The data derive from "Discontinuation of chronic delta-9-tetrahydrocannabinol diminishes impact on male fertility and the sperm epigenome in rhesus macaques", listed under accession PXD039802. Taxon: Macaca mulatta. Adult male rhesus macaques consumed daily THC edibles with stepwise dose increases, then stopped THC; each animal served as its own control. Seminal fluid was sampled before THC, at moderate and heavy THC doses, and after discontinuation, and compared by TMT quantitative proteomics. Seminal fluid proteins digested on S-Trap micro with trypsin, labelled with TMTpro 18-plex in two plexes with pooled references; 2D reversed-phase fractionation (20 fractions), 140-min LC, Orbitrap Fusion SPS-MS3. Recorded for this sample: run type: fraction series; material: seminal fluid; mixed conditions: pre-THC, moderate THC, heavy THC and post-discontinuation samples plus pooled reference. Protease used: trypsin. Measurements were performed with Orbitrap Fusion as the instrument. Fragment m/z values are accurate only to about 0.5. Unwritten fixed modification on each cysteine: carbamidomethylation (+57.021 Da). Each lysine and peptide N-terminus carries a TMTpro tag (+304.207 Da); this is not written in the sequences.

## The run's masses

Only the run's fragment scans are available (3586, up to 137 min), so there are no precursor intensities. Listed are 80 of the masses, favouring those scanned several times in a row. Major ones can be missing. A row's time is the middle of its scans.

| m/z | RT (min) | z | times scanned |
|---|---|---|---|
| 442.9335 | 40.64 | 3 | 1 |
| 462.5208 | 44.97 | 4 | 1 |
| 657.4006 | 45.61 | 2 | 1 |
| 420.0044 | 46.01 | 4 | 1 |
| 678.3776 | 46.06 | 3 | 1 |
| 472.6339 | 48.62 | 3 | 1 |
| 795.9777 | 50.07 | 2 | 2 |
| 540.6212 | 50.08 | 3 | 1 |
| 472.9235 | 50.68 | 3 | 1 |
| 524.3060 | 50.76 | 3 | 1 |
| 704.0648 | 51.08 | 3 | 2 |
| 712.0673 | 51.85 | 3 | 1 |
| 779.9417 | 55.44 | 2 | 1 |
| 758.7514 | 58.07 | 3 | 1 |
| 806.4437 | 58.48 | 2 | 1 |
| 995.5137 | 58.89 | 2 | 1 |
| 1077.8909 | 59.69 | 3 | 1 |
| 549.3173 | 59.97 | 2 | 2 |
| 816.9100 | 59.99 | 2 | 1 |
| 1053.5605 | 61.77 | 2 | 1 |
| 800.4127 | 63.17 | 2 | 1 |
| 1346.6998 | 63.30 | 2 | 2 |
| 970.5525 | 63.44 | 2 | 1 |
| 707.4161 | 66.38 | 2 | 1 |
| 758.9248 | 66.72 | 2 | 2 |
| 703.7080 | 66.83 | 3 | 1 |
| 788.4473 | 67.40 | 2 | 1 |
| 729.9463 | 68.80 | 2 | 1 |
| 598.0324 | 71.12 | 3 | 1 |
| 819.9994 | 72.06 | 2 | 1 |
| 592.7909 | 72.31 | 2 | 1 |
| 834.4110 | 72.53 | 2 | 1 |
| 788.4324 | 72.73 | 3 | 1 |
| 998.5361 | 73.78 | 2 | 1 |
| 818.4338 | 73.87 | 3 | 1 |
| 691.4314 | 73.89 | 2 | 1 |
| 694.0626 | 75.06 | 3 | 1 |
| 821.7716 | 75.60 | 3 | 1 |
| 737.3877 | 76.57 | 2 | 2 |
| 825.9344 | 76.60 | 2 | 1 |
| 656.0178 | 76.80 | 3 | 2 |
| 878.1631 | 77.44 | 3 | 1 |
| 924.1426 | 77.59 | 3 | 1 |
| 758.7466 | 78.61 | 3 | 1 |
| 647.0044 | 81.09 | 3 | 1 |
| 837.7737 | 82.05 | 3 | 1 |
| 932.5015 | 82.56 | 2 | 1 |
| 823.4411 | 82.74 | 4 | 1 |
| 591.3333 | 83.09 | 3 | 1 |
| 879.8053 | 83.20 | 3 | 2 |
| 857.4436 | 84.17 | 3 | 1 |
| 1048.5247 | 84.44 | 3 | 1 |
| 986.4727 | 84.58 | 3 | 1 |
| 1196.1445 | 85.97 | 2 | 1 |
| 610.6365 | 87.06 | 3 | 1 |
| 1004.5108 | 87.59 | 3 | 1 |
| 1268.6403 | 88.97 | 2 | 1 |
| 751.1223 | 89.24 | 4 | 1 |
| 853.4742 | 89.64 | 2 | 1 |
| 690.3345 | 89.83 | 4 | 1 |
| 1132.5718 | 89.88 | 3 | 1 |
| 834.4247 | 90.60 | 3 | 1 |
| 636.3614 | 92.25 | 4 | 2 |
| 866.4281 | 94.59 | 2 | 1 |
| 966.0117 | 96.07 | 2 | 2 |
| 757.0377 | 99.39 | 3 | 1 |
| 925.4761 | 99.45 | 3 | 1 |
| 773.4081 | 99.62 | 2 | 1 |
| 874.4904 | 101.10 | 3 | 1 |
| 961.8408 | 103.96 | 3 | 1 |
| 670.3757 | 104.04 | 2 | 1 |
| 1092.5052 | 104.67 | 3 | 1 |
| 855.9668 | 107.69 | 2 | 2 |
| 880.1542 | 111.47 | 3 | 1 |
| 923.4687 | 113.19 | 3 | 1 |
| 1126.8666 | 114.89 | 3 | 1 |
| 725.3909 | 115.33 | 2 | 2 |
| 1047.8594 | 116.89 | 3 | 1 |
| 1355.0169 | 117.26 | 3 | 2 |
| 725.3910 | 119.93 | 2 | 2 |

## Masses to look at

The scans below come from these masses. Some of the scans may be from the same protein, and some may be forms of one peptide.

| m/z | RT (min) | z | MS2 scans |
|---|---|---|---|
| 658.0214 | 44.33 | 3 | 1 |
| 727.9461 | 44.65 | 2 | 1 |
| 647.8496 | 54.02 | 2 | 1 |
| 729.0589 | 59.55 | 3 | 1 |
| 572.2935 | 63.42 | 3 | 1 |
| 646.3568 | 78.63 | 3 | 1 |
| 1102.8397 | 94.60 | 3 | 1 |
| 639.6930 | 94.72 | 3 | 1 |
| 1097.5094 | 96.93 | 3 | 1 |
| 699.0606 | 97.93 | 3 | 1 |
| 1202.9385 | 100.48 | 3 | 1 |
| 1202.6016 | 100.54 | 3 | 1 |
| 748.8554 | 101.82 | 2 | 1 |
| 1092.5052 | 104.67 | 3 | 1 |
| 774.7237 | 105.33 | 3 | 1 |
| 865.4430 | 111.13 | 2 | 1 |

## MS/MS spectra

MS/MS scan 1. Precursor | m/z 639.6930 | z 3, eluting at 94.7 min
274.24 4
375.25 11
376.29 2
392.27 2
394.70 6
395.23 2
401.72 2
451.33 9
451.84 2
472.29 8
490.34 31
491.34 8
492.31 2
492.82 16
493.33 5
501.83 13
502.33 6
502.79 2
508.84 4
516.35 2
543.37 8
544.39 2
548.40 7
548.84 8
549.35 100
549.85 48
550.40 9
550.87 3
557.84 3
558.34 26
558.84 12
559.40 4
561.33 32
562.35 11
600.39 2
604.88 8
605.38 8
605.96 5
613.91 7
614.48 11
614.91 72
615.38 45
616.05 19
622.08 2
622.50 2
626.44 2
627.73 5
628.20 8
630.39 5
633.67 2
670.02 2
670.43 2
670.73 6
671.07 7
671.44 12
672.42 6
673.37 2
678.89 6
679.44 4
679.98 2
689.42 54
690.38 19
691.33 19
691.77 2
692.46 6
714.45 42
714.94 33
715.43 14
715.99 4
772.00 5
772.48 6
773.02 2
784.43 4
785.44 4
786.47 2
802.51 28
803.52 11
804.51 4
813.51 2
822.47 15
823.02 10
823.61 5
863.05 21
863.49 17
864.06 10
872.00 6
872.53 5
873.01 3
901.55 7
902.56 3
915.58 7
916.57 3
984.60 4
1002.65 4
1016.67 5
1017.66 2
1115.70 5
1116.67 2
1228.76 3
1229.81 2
Fragment matches: y2 274.24; y3 375.25; y3 iso1 376.29; b1 392.27; b6++ 451.33; y4 490.34; y4 iso1 491.34; b7-H2O++ 492.82; b7++ 501.83; y9++ 508.84; y5-H2O 543.37; a3 548.40; b8-H2O++ 549.35; b3-H2O or b8++ 558.34; y5 561.33; y5 iso1 562.35; y11++ 613.91; b9++ 614.91; y12++ 671.44; b10++ 678.89; y6 689.42; y6 iso1 690.38; b4 691.33; b11++ 714.45; b12++ 772.00; y7 802.51; y7 iso1 803.52; b13++ 822.47; b14-H2O++ 863.05; b14++ 872.00; b6 901.55; b6 iso1 902.56; y8 915.58; y8 iso1 916.57; b7-H2O 984.60; b7 1002.65; y9 1016.67; y9 iso1 1017.66; b8 1115.70; b8 iso1 1116.67; b9 1228.76; b9 iso1 1229.81
Ranked matches: {"SPSDPLTLLQADTVR": "confident"}

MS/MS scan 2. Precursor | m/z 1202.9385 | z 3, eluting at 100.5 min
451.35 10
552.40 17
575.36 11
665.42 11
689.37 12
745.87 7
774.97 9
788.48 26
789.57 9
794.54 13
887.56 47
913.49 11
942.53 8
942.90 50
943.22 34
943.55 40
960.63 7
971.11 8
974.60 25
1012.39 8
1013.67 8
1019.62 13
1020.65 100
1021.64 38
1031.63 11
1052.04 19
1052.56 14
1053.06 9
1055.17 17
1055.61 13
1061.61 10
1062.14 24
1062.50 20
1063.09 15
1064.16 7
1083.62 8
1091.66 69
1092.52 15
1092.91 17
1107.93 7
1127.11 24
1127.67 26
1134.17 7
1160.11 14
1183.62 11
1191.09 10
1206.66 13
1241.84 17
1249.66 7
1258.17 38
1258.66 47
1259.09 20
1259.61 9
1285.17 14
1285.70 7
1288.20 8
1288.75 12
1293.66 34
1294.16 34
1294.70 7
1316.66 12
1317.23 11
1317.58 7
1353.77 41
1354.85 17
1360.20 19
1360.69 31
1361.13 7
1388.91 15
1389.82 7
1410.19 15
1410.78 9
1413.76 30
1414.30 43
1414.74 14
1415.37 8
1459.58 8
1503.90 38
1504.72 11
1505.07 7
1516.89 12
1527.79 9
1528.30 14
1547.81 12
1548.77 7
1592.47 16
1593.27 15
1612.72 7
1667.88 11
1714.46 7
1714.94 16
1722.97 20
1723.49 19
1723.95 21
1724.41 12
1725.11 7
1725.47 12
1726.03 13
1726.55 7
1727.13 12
Fragment matches: y1 451.35; y2 552.40; b3 575.36; y3 665.42; b4 689.37; y10++ 745.87; b5 788.48; b5 iso1 789.57; y4 794.54; b6 887.56; y13++ 913.49; y14++ 971.11; b7 974.60; b8-H2O 1013.67; y6 1020.65; y6 iso1 1021.64; b8 1031.63; y15++ 1052.56; y7 1091.66; y7 iso1 1092.52; b18++ 1127.67; y17++ 1183.62; y8 1206.66; b10 1241.84; b20-H2O++ 1249.66; b20++ 1258.66; b21-H2O++ 1285.17; y19++ 1288.75; b21++ 1294.16; y20++ 1317.23; y9 1353.77; y9 iso1 1354.85; y21++ 1360.69; b11 1388.91; b11 iso1 1389.82; y22++ 1410.19; b12 1503.90; b12 iso1 1504.72; y24++ 1516.89; b25++ 1528.30; y11 1547.81; y11 iso1 1548.77
Ranked matches: {"NGVNVVSGPIFDYN(+0.98)YDGHFDAPEEITK": "likely", "NGVNVVSGPIFDYNYDGHFDAPEEITK with an M+1 precursor": "unlikely"}

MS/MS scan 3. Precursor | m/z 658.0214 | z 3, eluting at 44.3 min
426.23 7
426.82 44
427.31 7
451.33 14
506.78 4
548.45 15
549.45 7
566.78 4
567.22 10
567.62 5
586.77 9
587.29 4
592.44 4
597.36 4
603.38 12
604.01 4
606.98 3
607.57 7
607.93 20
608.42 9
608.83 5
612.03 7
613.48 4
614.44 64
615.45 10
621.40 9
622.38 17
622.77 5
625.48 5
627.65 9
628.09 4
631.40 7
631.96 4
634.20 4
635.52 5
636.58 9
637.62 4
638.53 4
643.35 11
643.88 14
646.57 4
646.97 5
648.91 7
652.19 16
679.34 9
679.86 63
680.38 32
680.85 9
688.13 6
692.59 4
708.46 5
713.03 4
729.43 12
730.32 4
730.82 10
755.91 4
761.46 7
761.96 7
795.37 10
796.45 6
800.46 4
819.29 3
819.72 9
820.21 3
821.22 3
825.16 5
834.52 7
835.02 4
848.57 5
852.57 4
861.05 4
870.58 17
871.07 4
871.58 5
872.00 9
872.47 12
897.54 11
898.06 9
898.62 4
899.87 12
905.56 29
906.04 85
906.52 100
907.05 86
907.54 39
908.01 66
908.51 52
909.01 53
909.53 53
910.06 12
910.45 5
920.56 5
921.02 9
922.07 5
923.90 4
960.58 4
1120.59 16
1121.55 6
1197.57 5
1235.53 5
Fragment matches: b2++ 426.82; y1 451.33; b4++ 586.77; y2 614.44; y2 iso1 615.45; b5++ 622.38; prec-H2O+++ 652.19; b6++ 679.86; y3 729.43; y3 iso1 730.32; y4 800.46; b2 852.57; y5 960.58; y6 1120.59; y6 iso1 1121.55; y7 1235.53
Ranked matches: {"KDCCADYK": "confident"}

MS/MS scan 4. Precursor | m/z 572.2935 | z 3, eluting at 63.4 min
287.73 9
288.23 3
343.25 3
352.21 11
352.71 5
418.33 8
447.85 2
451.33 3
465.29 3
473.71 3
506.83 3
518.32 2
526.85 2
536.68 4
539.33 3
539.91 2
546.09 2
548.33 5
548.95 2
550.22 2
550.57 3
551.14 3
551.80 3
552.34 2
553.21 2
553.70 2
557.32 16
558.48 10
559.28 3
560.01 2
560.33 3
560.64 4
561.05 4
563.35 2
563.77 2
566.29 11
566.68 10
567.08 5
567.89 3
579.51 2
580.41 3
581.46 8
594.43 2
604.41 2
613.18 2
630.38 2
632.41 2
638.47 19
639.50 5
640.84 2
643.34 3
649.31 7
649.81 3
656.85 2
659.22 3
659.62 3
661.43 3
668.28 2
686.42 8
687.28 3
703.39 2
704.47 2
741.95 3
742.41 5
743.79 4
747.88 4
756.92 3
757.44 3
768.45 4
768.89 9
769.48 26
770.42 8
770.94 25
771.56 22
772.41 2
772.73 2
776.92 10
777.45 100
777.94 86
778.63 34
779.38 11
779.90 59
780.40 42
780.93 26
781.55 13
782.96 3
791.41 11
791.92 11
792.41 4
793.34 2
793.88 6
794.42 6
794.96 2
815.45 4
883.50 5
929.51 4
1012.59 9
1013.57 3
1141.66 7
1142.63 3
Fragment matches: y4++ 287.73; y5++ 352.21; b1 418.33; y4-NH3 557.32; prec-H2O+++ 566.68; b2 581.46; b3 638.47; b3 iso1 639.50; y5 703.39; b4 769.48; b4 iso1 770.42; b10++ 770.94; b5 883.50; b6 1012.59; b6 iso1 1013.57; b7 1141.66; b7 iso1 1142.63
Ranked matches: {"LYGMNEEGWRR": "confident"}

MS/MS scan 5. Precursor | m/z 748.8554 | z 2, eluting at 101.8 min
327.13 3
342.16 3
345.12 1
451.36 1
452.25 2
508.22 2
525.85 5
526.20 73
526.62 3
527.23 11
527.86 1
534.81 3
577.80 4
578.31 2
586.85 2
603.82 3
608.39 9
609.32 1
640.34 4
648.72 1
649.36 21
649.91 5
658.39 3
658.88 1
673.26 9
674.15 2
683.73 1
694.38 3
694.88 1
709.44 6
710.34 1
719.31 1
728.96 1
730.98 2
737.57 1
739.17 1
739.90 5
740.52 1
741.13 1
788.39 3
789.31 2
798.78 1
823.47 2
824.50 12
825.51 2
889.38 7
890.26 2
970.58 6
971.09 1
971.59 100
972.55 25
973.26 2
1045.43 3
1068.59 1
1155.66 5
Fragment matches: y2 342.16; b1 452.25; y4-H2O 508.22; y4 526.20; b3 608.39; b3 iso1 609.32; y5 673.26; y5 iso1 674.15; b4 709.44; b4 iso1 710.34; prec-H2O++ 739.90; y6 788.39; y6 iso1 789.31; b5 824.50; b5 iso1 825.51; y7 889.38; y7 iso1 890.26; b6 971.59; b6 iso1 972.55; y9 1045.43; b7 1068.59; b8 1155.66
Ranked matches: {"FGVTDFPSCY": "confident"}

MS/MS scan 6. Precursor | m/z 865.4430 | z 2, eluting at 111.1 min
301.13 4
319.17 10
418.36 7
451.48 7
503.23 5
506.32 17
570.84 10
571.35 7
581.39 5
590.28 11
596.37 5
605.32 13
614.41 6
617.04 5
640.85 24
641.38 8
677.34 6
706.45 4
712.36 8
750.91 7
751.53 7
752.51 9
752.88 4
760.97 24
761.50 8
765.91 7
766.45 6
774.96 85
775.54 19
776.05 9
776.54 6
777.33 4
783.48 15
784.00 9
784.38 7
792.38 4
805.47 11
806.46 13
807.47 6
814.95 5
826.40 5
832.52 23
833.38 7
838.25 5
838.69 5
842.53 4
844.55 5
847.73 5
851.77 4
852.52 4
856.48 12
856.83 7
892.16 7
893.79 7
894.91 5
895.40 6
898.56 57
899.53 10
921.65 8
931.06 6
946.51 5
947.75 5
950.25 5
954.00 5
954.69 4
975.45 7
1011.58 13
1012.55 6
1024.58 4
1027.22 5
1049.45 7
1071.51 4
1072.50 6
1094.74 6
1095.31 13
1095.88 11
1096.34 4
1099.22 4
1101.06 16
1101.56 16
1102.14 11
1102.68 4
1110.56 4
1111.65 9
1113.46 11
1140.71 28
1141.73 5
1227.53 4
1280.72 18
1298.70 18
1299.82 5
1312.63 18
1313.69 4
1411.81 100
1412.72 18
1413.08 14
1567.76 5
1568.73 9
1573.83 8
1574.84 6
Fragment matches: y2-H2O 301.13; y2 319.17; b1 418.36; y4 503.23; b2 581.39; y5 590.28; b3 712.36; b11++ 774.96; b4 783.48; y7 832.52; y7 iso1 833.38; prec-H2O++ 856.48; b5 898.56; b5 iso1 899.53; b6 1011.58; b6 iso1 1012.55; b7 1140.71; b7 iso1 1141.73; b9-H2O 1280.72; b9 1298.70; b9 iso1 1299.82; y11 1312.63; y11 iso1 1313.69; b10 1411.81; b10 iso1 1412.72
Ranked matches: {"IYMADLESALHY": "confident"}

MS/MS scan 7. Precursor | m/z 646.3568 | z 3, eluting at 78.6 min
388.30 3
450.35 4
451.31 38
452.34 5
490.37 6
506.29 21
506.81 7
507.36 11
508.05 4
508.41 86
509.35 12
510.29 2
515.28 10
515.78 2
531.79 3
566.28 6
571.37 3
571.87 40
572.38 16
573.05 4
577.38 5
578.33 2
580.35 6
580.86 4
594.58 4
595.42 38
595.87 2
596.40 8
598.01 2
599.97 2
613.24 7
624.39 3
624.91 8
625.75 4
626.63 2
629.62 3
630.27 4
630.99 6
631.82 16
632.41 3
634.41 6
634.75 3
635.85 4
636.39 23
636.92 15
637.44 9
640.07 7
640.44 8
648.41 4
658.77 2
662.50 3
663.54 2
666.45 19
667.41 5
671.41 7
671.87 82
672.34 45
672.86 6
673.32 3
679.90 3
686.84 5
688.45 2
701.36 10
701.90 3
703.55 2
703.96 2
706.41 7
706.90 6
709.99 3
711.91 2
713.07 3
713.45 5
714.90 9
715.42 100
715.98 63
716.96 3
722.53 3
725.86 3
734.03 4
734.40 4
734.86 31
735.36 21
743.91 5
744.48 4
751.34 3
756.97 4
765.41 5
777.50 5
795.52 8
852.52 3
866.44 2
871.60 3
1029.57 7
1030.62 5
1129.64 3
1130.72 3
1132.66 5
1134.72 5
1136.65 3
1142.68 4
Fragment matches: y1 451.31; y1 iso1 452.34; b6-H2O++ 506.29; y2 508.41; y2 iso1 509.35; b6++ 515.28; b7++ 571.87; y3 595.42; y9++ or b8++ 636.39; prec-H2O+++ 640.44; y4 666.45; y4 iso1 667.41; b9++ 671.87; b10++ 715.42; b11-H2O++ 734.86; b4 765.41; y5-H2O 777.50; y5 795.52; b5 866.44; b6 1029.57; b6 iso1 1030.62; b7 1142.68
Ranked matches: {"EMTVTYIEASGK": "confident"}

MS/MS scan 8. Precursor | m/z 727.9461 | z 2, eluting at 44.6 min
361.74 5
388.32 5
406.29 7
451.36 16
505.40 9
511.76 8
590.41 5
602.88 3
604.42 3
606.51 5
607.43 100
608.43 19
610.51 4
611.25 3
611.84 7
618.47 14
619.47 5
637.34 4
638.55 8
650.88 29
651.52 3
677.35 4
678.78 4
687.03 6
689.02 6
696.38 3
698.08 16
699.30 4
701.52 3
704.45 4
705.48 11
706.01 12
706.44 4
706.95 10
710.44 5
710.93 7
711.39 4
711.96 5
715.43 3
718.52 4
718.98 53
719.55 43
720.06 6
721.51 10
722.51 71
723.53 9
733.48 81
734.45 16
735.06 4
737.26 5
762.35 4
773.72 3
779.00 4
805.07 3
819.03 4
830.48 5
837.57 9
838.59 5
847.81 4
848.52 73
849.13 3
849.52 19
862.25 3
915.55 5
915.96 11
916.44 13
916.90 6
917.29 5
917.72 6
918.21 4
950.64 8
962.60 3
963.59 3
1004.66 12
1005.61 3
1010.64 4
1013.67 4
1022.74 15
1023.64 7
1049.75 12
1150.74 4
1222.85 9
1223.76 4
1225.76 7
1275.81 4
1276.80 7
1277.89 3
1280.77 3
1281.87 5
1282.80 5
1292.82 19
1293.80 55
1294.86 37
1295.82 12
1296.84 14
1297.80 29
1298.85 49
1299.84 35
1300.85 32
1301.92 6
Fragment matches: b1 406.29; y1 451.36; b2 505.40; y2 607.43; y2 iso1 608.43; b3 618.47; b3 iso1 619.47; y3-H2O 704.45; y3-NH3 or a4 705.48; b4-H2O 715.43; prec-H2O++ 718.98; y3 722.51; y3 iso1 723.53; b4 733.48; b4 iso1 734.45; b5-H2O 830.48; y4 837.57; y4 iso1 838.59; b5 848.52; y5 950.64; b6 1004.66; b6 iso1 1005.61; y6 1049.75
Ranked matches: {"TVLDDRK": "confident"}

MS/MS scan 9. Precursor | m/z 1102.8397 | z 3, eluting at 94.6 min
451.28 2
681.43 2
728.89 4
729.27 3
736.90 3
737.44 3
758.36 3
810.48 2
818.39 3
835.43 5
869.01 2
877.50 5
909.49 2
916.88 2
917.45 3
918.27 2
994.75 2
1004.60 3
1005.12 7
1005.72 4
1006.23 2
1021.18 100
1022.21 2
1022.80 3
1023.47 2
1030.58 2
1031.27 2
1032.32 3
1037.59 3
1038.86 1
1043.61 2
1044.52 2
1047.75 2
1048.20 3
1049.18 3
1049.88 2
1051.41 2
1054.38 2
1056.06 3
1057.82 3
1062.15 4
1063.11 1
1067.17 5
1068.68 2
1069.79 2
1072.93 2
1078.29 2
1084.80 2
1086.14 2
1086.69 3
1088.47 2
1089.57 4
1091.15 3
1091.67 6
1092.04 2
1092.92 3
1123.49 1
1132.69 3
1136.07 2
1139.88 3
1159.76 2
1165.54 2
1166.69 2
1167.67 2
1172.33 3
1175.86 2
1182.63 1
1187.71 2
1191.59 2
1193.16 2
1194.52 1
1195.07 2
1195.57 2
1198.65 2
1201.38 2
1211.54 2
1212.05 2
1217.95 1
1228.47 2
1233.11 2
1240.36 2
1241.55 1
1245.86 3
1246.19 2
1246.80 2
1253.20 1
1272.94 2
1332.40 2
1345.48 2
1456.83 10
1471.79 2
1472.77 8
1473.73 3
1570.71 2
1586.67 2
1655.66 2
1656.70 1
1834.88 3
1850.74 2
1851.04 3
Fragment matches: b3 681.43; y9++ 736.90; y3 758.36; y10++ 818.39; b5 877.50; b15++ 1023.47; b6 1037.59; y6 1132.69; y9 1472.77; y9 iso1 1473.73; b11 1570.71; b13 1834.88
Ranked matches: {"DFNPVCGTDM(+15.99)ITYPNECTLCM(+15.99)K": "probable"}

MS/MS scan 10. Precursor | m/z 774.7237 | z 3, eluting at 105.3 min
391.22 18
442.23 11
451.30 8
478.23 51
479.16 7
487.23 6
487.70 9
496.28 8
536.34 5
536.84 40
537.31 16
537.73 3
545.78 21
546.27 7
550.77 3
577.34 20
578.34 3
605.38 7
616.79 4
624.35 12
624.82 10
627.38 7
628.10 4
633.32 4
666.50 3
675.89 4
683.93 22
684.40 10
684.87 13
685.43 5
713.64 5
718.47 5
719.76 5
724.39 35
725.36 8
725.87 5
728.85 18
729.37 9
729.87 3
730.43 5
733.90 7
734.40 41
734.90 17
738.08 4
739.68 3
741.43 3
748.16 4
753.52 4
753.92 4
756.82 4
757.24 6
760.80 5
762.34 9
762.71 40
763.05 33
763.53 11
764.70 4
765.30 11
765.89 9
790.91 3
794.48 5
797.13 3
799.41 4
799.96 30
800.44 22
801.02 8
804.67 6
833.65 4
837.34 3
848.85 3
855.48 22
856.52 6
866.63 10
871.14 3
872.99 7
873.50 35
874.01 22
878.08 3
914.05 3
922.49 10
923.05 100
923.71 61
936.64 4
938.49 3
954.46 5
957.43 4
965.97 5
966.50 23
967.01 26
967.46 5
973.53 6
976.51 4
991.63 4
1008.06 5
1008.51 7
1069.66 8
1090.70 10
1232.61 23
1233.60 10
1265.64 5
Fragment matches: y3 391.22; y4 478.23; y4 iso1 479.16; y5 577.34; y5 iso1 578.34; b3 605.38; y10++ 616.79; b9++ 627.38; y11++ 666.50; b4 718.47; y6 724.39; y6 iso1 725.36; b11++ 734.40; b12++ 799.96; b5 833.65; y7 855.48; y7 iso1 856.52; b13++ 873.50; b14++ 923.05; y8 954.46; b15++ 966.50; b7-H2O 973.53; b7 991.63; y9 1069.66; b8 1090.70; y10 1232.61; y10 iso1 1233.60
Ranked matches: {"TQALDGTVYDVMFVSTDR": "confident"}

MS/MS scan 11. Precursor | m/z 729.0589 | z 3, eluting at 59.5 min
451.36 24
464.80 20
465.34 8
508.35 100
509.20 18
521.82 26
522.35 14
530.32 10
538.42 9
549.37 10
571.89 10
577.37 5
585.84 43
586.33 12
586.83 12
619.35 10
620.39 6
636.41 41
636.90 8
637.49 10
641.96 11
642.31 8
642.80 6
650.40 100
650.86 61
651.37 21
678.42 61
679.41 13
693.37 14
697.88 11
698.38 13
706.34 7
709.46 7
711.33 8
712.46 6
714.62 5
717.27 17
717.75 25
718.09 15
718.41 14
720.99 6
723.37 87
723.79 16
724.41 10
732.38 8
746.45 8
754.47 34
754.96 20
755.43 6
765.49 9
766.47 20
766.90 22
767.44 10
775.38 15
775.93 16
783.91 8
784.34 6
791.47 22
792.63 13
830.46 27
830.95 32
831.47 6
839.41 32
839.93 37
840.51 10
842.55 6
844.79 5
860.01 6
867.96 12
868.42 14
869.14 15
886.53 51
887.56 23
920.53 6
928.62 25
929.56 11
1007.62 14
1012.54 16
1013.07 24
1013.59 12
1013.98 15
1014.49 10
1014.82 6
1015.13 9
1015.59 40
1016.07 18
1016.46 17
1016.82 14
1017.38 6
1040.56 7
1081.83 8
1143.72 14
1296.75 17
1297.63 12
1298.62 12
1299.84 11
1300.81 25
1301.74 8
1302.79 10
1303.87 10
Fragment matches: y1 451.36; b5++ 464.80; y2 508.35; y2 iso1 509.20; b6++ 521.82; b2 549.37; b7++ 585.84; y3 636.41; a3 or b8++ 650.40; b3 678.42; b3 iso1 679.41; y9++ 697.88; y4-NH3 706.34; y10++ 754.47; b10++ 775.38; b4 791.47; b4 iso1 792.63; b11++ 839.41; b12++ 867.96; y5 886.53; y5 iso1 887.56; b5 928.62; b5 iso1 929.56; y6 1015.59; y7 1143.72
Ranked matches: {"MIELHNQEYSQGK": "confident"}

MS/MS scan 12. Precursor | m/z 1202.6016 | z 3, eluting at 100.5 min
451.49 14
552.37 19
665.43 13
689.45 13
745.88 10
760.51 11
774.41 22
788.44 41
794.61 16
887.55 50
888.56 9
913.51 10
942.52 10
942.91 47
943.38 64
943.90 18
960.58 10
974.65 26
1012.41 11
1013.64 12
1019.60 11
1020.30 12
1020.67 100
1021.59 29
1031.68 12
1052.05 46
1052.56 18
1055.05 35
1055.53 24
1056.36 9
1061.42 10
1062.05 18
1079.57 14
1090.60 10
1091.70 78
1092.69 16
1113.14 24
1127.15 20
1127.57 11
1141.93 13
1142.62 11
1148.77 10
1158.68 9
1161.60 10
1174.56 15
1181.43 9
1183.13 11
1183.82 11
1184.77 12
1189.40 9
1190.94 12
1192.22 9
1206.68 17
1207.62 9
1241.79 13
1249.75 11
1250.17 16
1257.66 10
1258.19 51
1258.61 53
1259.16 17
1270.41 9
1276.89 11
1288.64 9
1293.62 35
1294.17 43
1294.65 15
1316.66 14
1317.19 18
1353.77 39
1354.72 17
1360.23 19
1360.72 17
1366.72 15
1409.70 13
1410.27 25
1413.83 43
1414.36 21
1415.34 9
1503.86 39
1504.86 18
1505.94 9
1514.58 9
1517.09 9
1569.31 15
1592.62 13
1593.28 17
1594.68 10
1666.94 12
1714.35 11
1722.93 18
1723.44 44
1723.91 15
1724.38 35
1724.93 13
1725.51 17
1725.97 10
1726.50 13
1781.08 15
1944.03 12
Fragment matches: y1 451.49; y2 552.37; y3 665.43; b4 689.45; a5 760.51; y11++ 774.41; b5 788.44; y4 794.61; b6 887.55; b6 iso1 888.56; y13++ 913.51; b7 974.65; b8-H2O 1013.64; y6 1020.67; y6 iso1 1021.59; b8 1031.68; y15++ 1052.05; y7 1091.70; y7 iso1 1092.69; b18++ 1127.15; y17++ 1183.13; y8 1206.68; y8 iso1 1207.62; b10 1241.79; b20++ 1258.19; b21++ 1293.62; y20++ 1316.66; y9 1353.77; y9 iso1 1354.72; y21++ 1360.23; y22++ 1409.70; b12 1503.86; b12 iso1 1504.86; b26-H2O++ 1569.31; b13 1666.94; b14 1781.08; b15 1944.03
Ranked matches: {"NGVNVVSGPIFDYNYDGHFDAPEEITK": "confident"}

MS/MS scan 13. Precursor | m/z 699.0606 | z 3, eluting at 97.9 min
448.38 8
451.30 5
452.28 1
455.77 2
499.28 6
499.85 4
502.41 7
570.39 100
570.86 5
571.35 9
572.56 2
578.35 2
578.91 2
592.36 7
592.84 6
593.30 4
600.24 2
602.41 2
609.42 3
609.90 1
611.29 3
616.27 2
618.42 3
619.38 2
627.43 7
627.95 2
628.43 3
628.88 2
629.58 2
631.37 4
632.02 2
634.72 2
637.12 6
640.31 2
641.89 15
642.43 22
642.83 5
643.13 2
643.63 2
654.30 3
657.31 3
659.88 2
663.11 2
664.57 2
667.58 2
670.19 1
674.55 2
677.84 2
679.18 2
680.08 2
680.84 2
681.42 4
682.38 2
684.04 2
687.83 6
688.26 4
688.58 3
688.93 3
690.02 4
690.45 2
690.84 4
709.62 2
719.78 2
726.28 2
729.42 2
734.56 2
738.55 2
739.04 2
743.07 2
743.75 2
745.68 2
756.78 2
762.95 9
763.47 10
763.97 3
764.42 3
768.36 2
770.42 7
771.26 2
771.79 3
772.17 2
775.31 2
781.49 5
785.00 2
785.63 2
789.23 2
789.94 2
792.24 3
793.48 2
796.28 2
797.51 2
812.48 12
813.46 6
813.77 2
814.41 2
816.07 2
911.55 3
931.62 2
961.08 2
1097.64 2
Fragment matches: y5 570.39; b8++ 641.89; b10++ 762.95; y7 812.48; y7 iso1 813.46; y8 911.55
Ranked matches: {"HLEVDVWVIEPQGIR with an M+1 precursor": "possible"}

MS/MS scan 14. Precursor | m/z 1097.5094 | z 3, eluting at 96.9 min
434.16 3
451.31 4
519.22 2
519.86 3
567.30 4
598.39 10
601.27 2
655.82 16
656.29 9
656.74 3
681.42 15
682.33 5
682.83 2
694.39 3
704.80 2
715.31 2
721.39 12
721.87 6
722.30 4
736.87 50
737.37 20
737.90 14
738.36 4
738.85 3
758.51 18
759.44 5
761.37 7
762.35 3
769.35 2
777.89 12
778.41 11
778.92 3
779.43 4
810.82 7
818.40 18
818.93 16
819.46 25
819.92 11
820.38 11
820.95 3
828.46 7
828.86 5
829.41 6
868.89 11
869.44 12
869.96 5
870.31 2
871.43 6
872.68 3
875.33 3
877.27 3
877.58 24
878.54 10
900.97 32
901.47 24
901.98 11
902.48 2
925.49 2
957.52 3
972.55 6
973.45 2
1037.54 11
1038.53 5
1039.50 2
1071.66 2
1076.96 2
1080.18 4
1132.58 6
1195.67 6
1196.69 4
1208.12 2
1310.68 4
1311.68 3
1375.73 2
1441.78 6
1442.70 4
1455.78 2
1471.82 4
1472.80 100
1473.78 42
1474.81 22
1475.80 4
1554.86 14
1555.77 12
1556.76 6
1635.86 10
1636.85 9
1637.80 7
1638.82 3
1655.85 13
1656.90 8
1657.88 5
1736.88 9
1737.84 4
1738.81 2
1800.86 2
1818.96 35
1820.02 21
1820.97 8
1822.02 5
Relative to scan 9, the neutral mass is about 15.99 Da lighter. Recurring here: that scan's b3, b5, b6, y3, y6, y9, y9++ and y10++. Moved by the same mass: that scan's b11 to 1554.86, b13 to 1818.96.
Fragment matches: y2 598.39; b3 681.42; b3 iso1 682.33; b10++ 721.39; y9++ 736.87; y3 758.51; y3 iso1 759.44; b11++ 777.89; b4 778.41; y10++ 818.40; b12-H2O++ 819.46; b12++ 828.46; y11++ 868.89; b5 877.58; b5 iso1 878.54; b13-H2O++ 900.97; y12++ 925.49; y5 972.55; y5 iso1 973.45; b6 1037.54; b6 iso1 1038.53; b16++ 1080.18; y6 1132.58; b8 1195.67; b8 iso1 1196.69; b9 1310.68; b9 iso1 1311.68; y8 1375.73; b10 1441.78; b10 iso1 1442.70; y9-NH3 1455.78; y9 1472.80; y9 iso1 1473.78; b11 1554.86; b11 iso1 1555.77; y10 1635.86; y10 iso1 1636.85; b12 1655.85; b12 iso1 1656.90; y11 1736.88; y11 iso1 1737.84; b13 1818.96; b13 iso1 1820.02
Ranked matches: {"DFNPVCGTDMITYPNECTLCM(+15.99)K": "confident"}

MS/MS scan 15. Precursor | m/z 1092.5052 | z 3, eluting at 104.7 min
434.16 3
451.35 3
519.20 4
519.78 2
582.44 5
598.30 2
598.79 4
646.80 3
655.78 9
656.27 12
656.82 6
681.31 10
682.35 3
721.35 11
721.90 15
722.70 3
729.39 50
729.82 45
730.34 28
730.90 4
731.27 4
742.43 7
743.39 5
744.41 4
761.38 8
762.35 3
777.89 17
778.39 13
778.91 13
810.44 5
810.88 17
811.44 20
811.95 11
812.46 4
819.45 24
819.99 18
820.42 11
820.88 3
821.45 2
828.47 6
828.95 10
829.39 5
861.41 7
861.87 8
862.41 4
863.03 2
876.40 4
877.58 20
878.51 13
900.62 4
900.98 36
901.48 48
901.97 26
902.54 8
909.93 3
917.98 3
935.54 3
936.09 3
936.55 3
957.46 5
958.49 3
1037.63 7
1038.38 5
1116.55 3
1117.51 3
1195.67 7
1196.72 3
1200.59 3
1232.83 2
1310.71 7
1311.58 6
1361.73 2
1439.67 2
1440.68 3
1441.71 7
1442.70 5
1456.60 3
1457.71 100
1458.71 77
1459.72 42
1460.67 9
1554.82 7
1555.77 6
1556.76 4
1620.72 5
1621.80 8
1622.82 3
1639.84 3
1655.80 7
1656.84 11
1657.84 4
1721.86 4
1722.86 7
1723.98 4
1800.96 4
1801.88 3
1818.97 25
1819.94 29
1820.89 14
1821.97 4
Relative to scan 14, the neutral mass is about 15.01 Da lighter. The peaks in common include scan 14's b9, b10, b10++, b11, b11++, b12, b12++ and b13. Shifted by that mass, divided by the ion's charge: scan 14's y9 to 1457.71, y9++ to 729.39, y10 to 1620.72, y10++ to 810.88, y11 to 1721.86.
Fragment matches: y1 451.35; y2 582.44; b9++ 655.78; b3 681.31; b3 iso1 682.35; b10++ 721.35; y9++ 729.39; y3 742.43; b11++ 777.89; b4 778.39; y10++ 810.88; b12-H2O++ 819.45; b12++ 828.47; y11++ 861.87; b5 877.58; b5 iso1 878.51; b13-H2O++ 900.98; y12++ 917.98; b6 1037.63; y6 1116.55; b8 1195.67; b8 iso1 1196.72; b9 1310.71; b9 iso1 1311.58; y9-NH3 1440.68; b10 1441.71; b10 iso1 1442.70; y9 1457.71; y9 iso1 1458.71; b11 1554.82; b11 iso1 1555.77; y10 1620.72; b12 1655.80; y11 1721.86; b13 1818.97; b13 iso1 1819.94
Ranked matches: {"DFNPVCGTDMITYPN(+0.98)ECTLCMK": "possible"}

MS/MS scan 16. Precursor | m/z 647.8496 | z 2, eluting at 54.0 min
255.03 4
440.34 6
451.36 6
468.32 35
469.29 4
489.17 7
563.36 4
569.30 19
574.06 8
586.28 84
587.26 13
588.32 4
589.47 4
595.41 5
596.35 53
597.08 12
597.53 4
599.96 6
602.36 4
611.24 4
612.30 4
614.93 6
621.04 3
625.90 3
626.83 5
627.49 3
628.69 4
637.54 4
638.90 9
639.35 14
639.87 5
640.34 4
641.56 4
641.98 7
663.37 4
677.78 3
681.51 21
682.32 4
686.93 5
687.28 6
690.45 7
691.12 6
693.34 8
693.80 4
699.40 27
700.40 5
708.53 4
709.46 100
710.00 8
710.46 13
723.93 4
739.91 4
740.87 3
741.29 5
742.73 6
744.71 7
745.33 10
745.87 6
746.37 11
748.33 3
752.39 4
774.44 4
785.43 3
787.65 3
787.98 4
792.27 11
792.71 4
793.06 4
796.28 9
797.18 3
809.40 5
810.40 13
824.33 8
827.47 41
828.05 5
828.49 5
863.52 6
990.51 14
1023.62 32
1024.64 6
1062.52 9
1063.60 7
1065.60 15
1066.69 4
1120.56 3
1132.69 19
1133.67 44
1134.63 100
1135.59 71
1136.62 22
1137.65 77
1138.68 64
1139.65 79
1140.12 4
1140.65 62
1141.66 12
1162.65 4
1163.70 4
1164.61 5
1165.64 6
Fragment matches: a1 440.34; b1 468.32; b1 iso1 469.29; y4 489.17; y5-NH3 569.30; y5 586.28; y5 iso1 587.26; b2 596.35; prec-H2O++ 638.90; a3 681.51; y6 699.40; y6 iso1 700.40; b3 709.46; y7-NH3 810.40; y7 827.47; b5 863.52; b6 1023.62; b6 iso1 1024.64; b7 1120.56
Ranked matches: {"YQLPGCPR": "confident"}

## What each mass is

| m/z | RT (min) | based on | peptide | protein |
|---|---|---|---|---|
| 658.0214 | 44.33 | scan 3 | KDCCADYK | ENPP3 |
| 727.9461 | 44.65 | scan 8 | TVLDDRK | QSOX1 |
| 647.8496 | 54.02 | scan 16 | YQLPGCPR | SPINK2 |
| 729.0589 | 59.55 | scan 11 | MIELHNQEYSQGK | CTSL |
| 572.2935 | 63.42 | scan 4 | LYGMNEEGWRR | CTSL |
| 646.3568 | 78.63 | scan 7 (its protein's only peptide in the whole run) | EMTVTYIEASGK | ACP5 (rests on one peptide) |
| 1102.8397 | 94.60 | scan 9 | DFNPVCGTDM(+15.99)ITYPNECTLCM(+15.99)K | SPINK2 |
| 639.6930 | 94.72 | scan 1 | SPSDPLTLLQADTVR | QSOX1 |
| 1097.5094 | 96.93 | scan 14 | DFNPVCGTDMITYPNECTLCM(+15.99)K | SPINK2 |
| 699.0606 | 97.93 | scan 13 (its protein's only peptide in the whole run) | HLEVDVWVIEPQGIR with an M+1 precursor (only a guess) | Inter-alpha-trypsin inhibitor heavy chain 2 (G7N1J8), if the peptide is right (rests on one peptide) |
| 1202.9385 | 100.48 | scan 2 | NGVNVVSGPIFDYN(+0.98)YDGHFDAPEEITK (uncertain) | ENPP3 |
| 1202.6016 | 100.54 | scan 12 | NGVNVVSGPIFDYNYDGHFDAPEEITK | ENPP3 |
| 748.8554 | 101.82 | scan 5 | FGVTDFPSCY | QSOX1 |
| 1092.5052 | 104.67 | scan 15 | DFNPVCGTDMITYPN(+0.98)ECTLCMK (uncertain) | SPINK2, if the peptide is right |
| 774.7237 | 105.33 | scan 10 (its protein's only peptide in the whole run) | TQALDGTVYDVMFVSTDR | SEMA4D (rests on one peptide) |
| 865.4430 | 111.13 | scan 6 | IYMADLESALHY | QSOX1 |

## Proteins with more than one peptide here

- Scans 1, 5, 6 and 8: 4 peptides of Sulfhydryl oxidase (QSOX1, H9YYW9). These scans cover residues 37-51, 229-238, 299-310 and 373-379 of its 747 residues.
- Scans 2, 3 and 12: 2 peptides of Ectonucleotide pyrophosphatase/phosphodiesterase family member 3 (ENPP3, F6TH66). These scans cover residues 123-130 and 740-766 of its 874 residues.
- Scans 4 and 11: 2 peptides of Cathepsin L (CTSL, F6VSF4). These scans cover residues 39-49 and 58-70 of its 333 residues.
- Scans 9, 14 and 16: 2 peptides of Serine peptidase inhibitor, Kazal type 2 (SPINK2, A0A5F8AE39). These scans cover residues 147-176 of its 192 residues. Scan 15 may belong here too.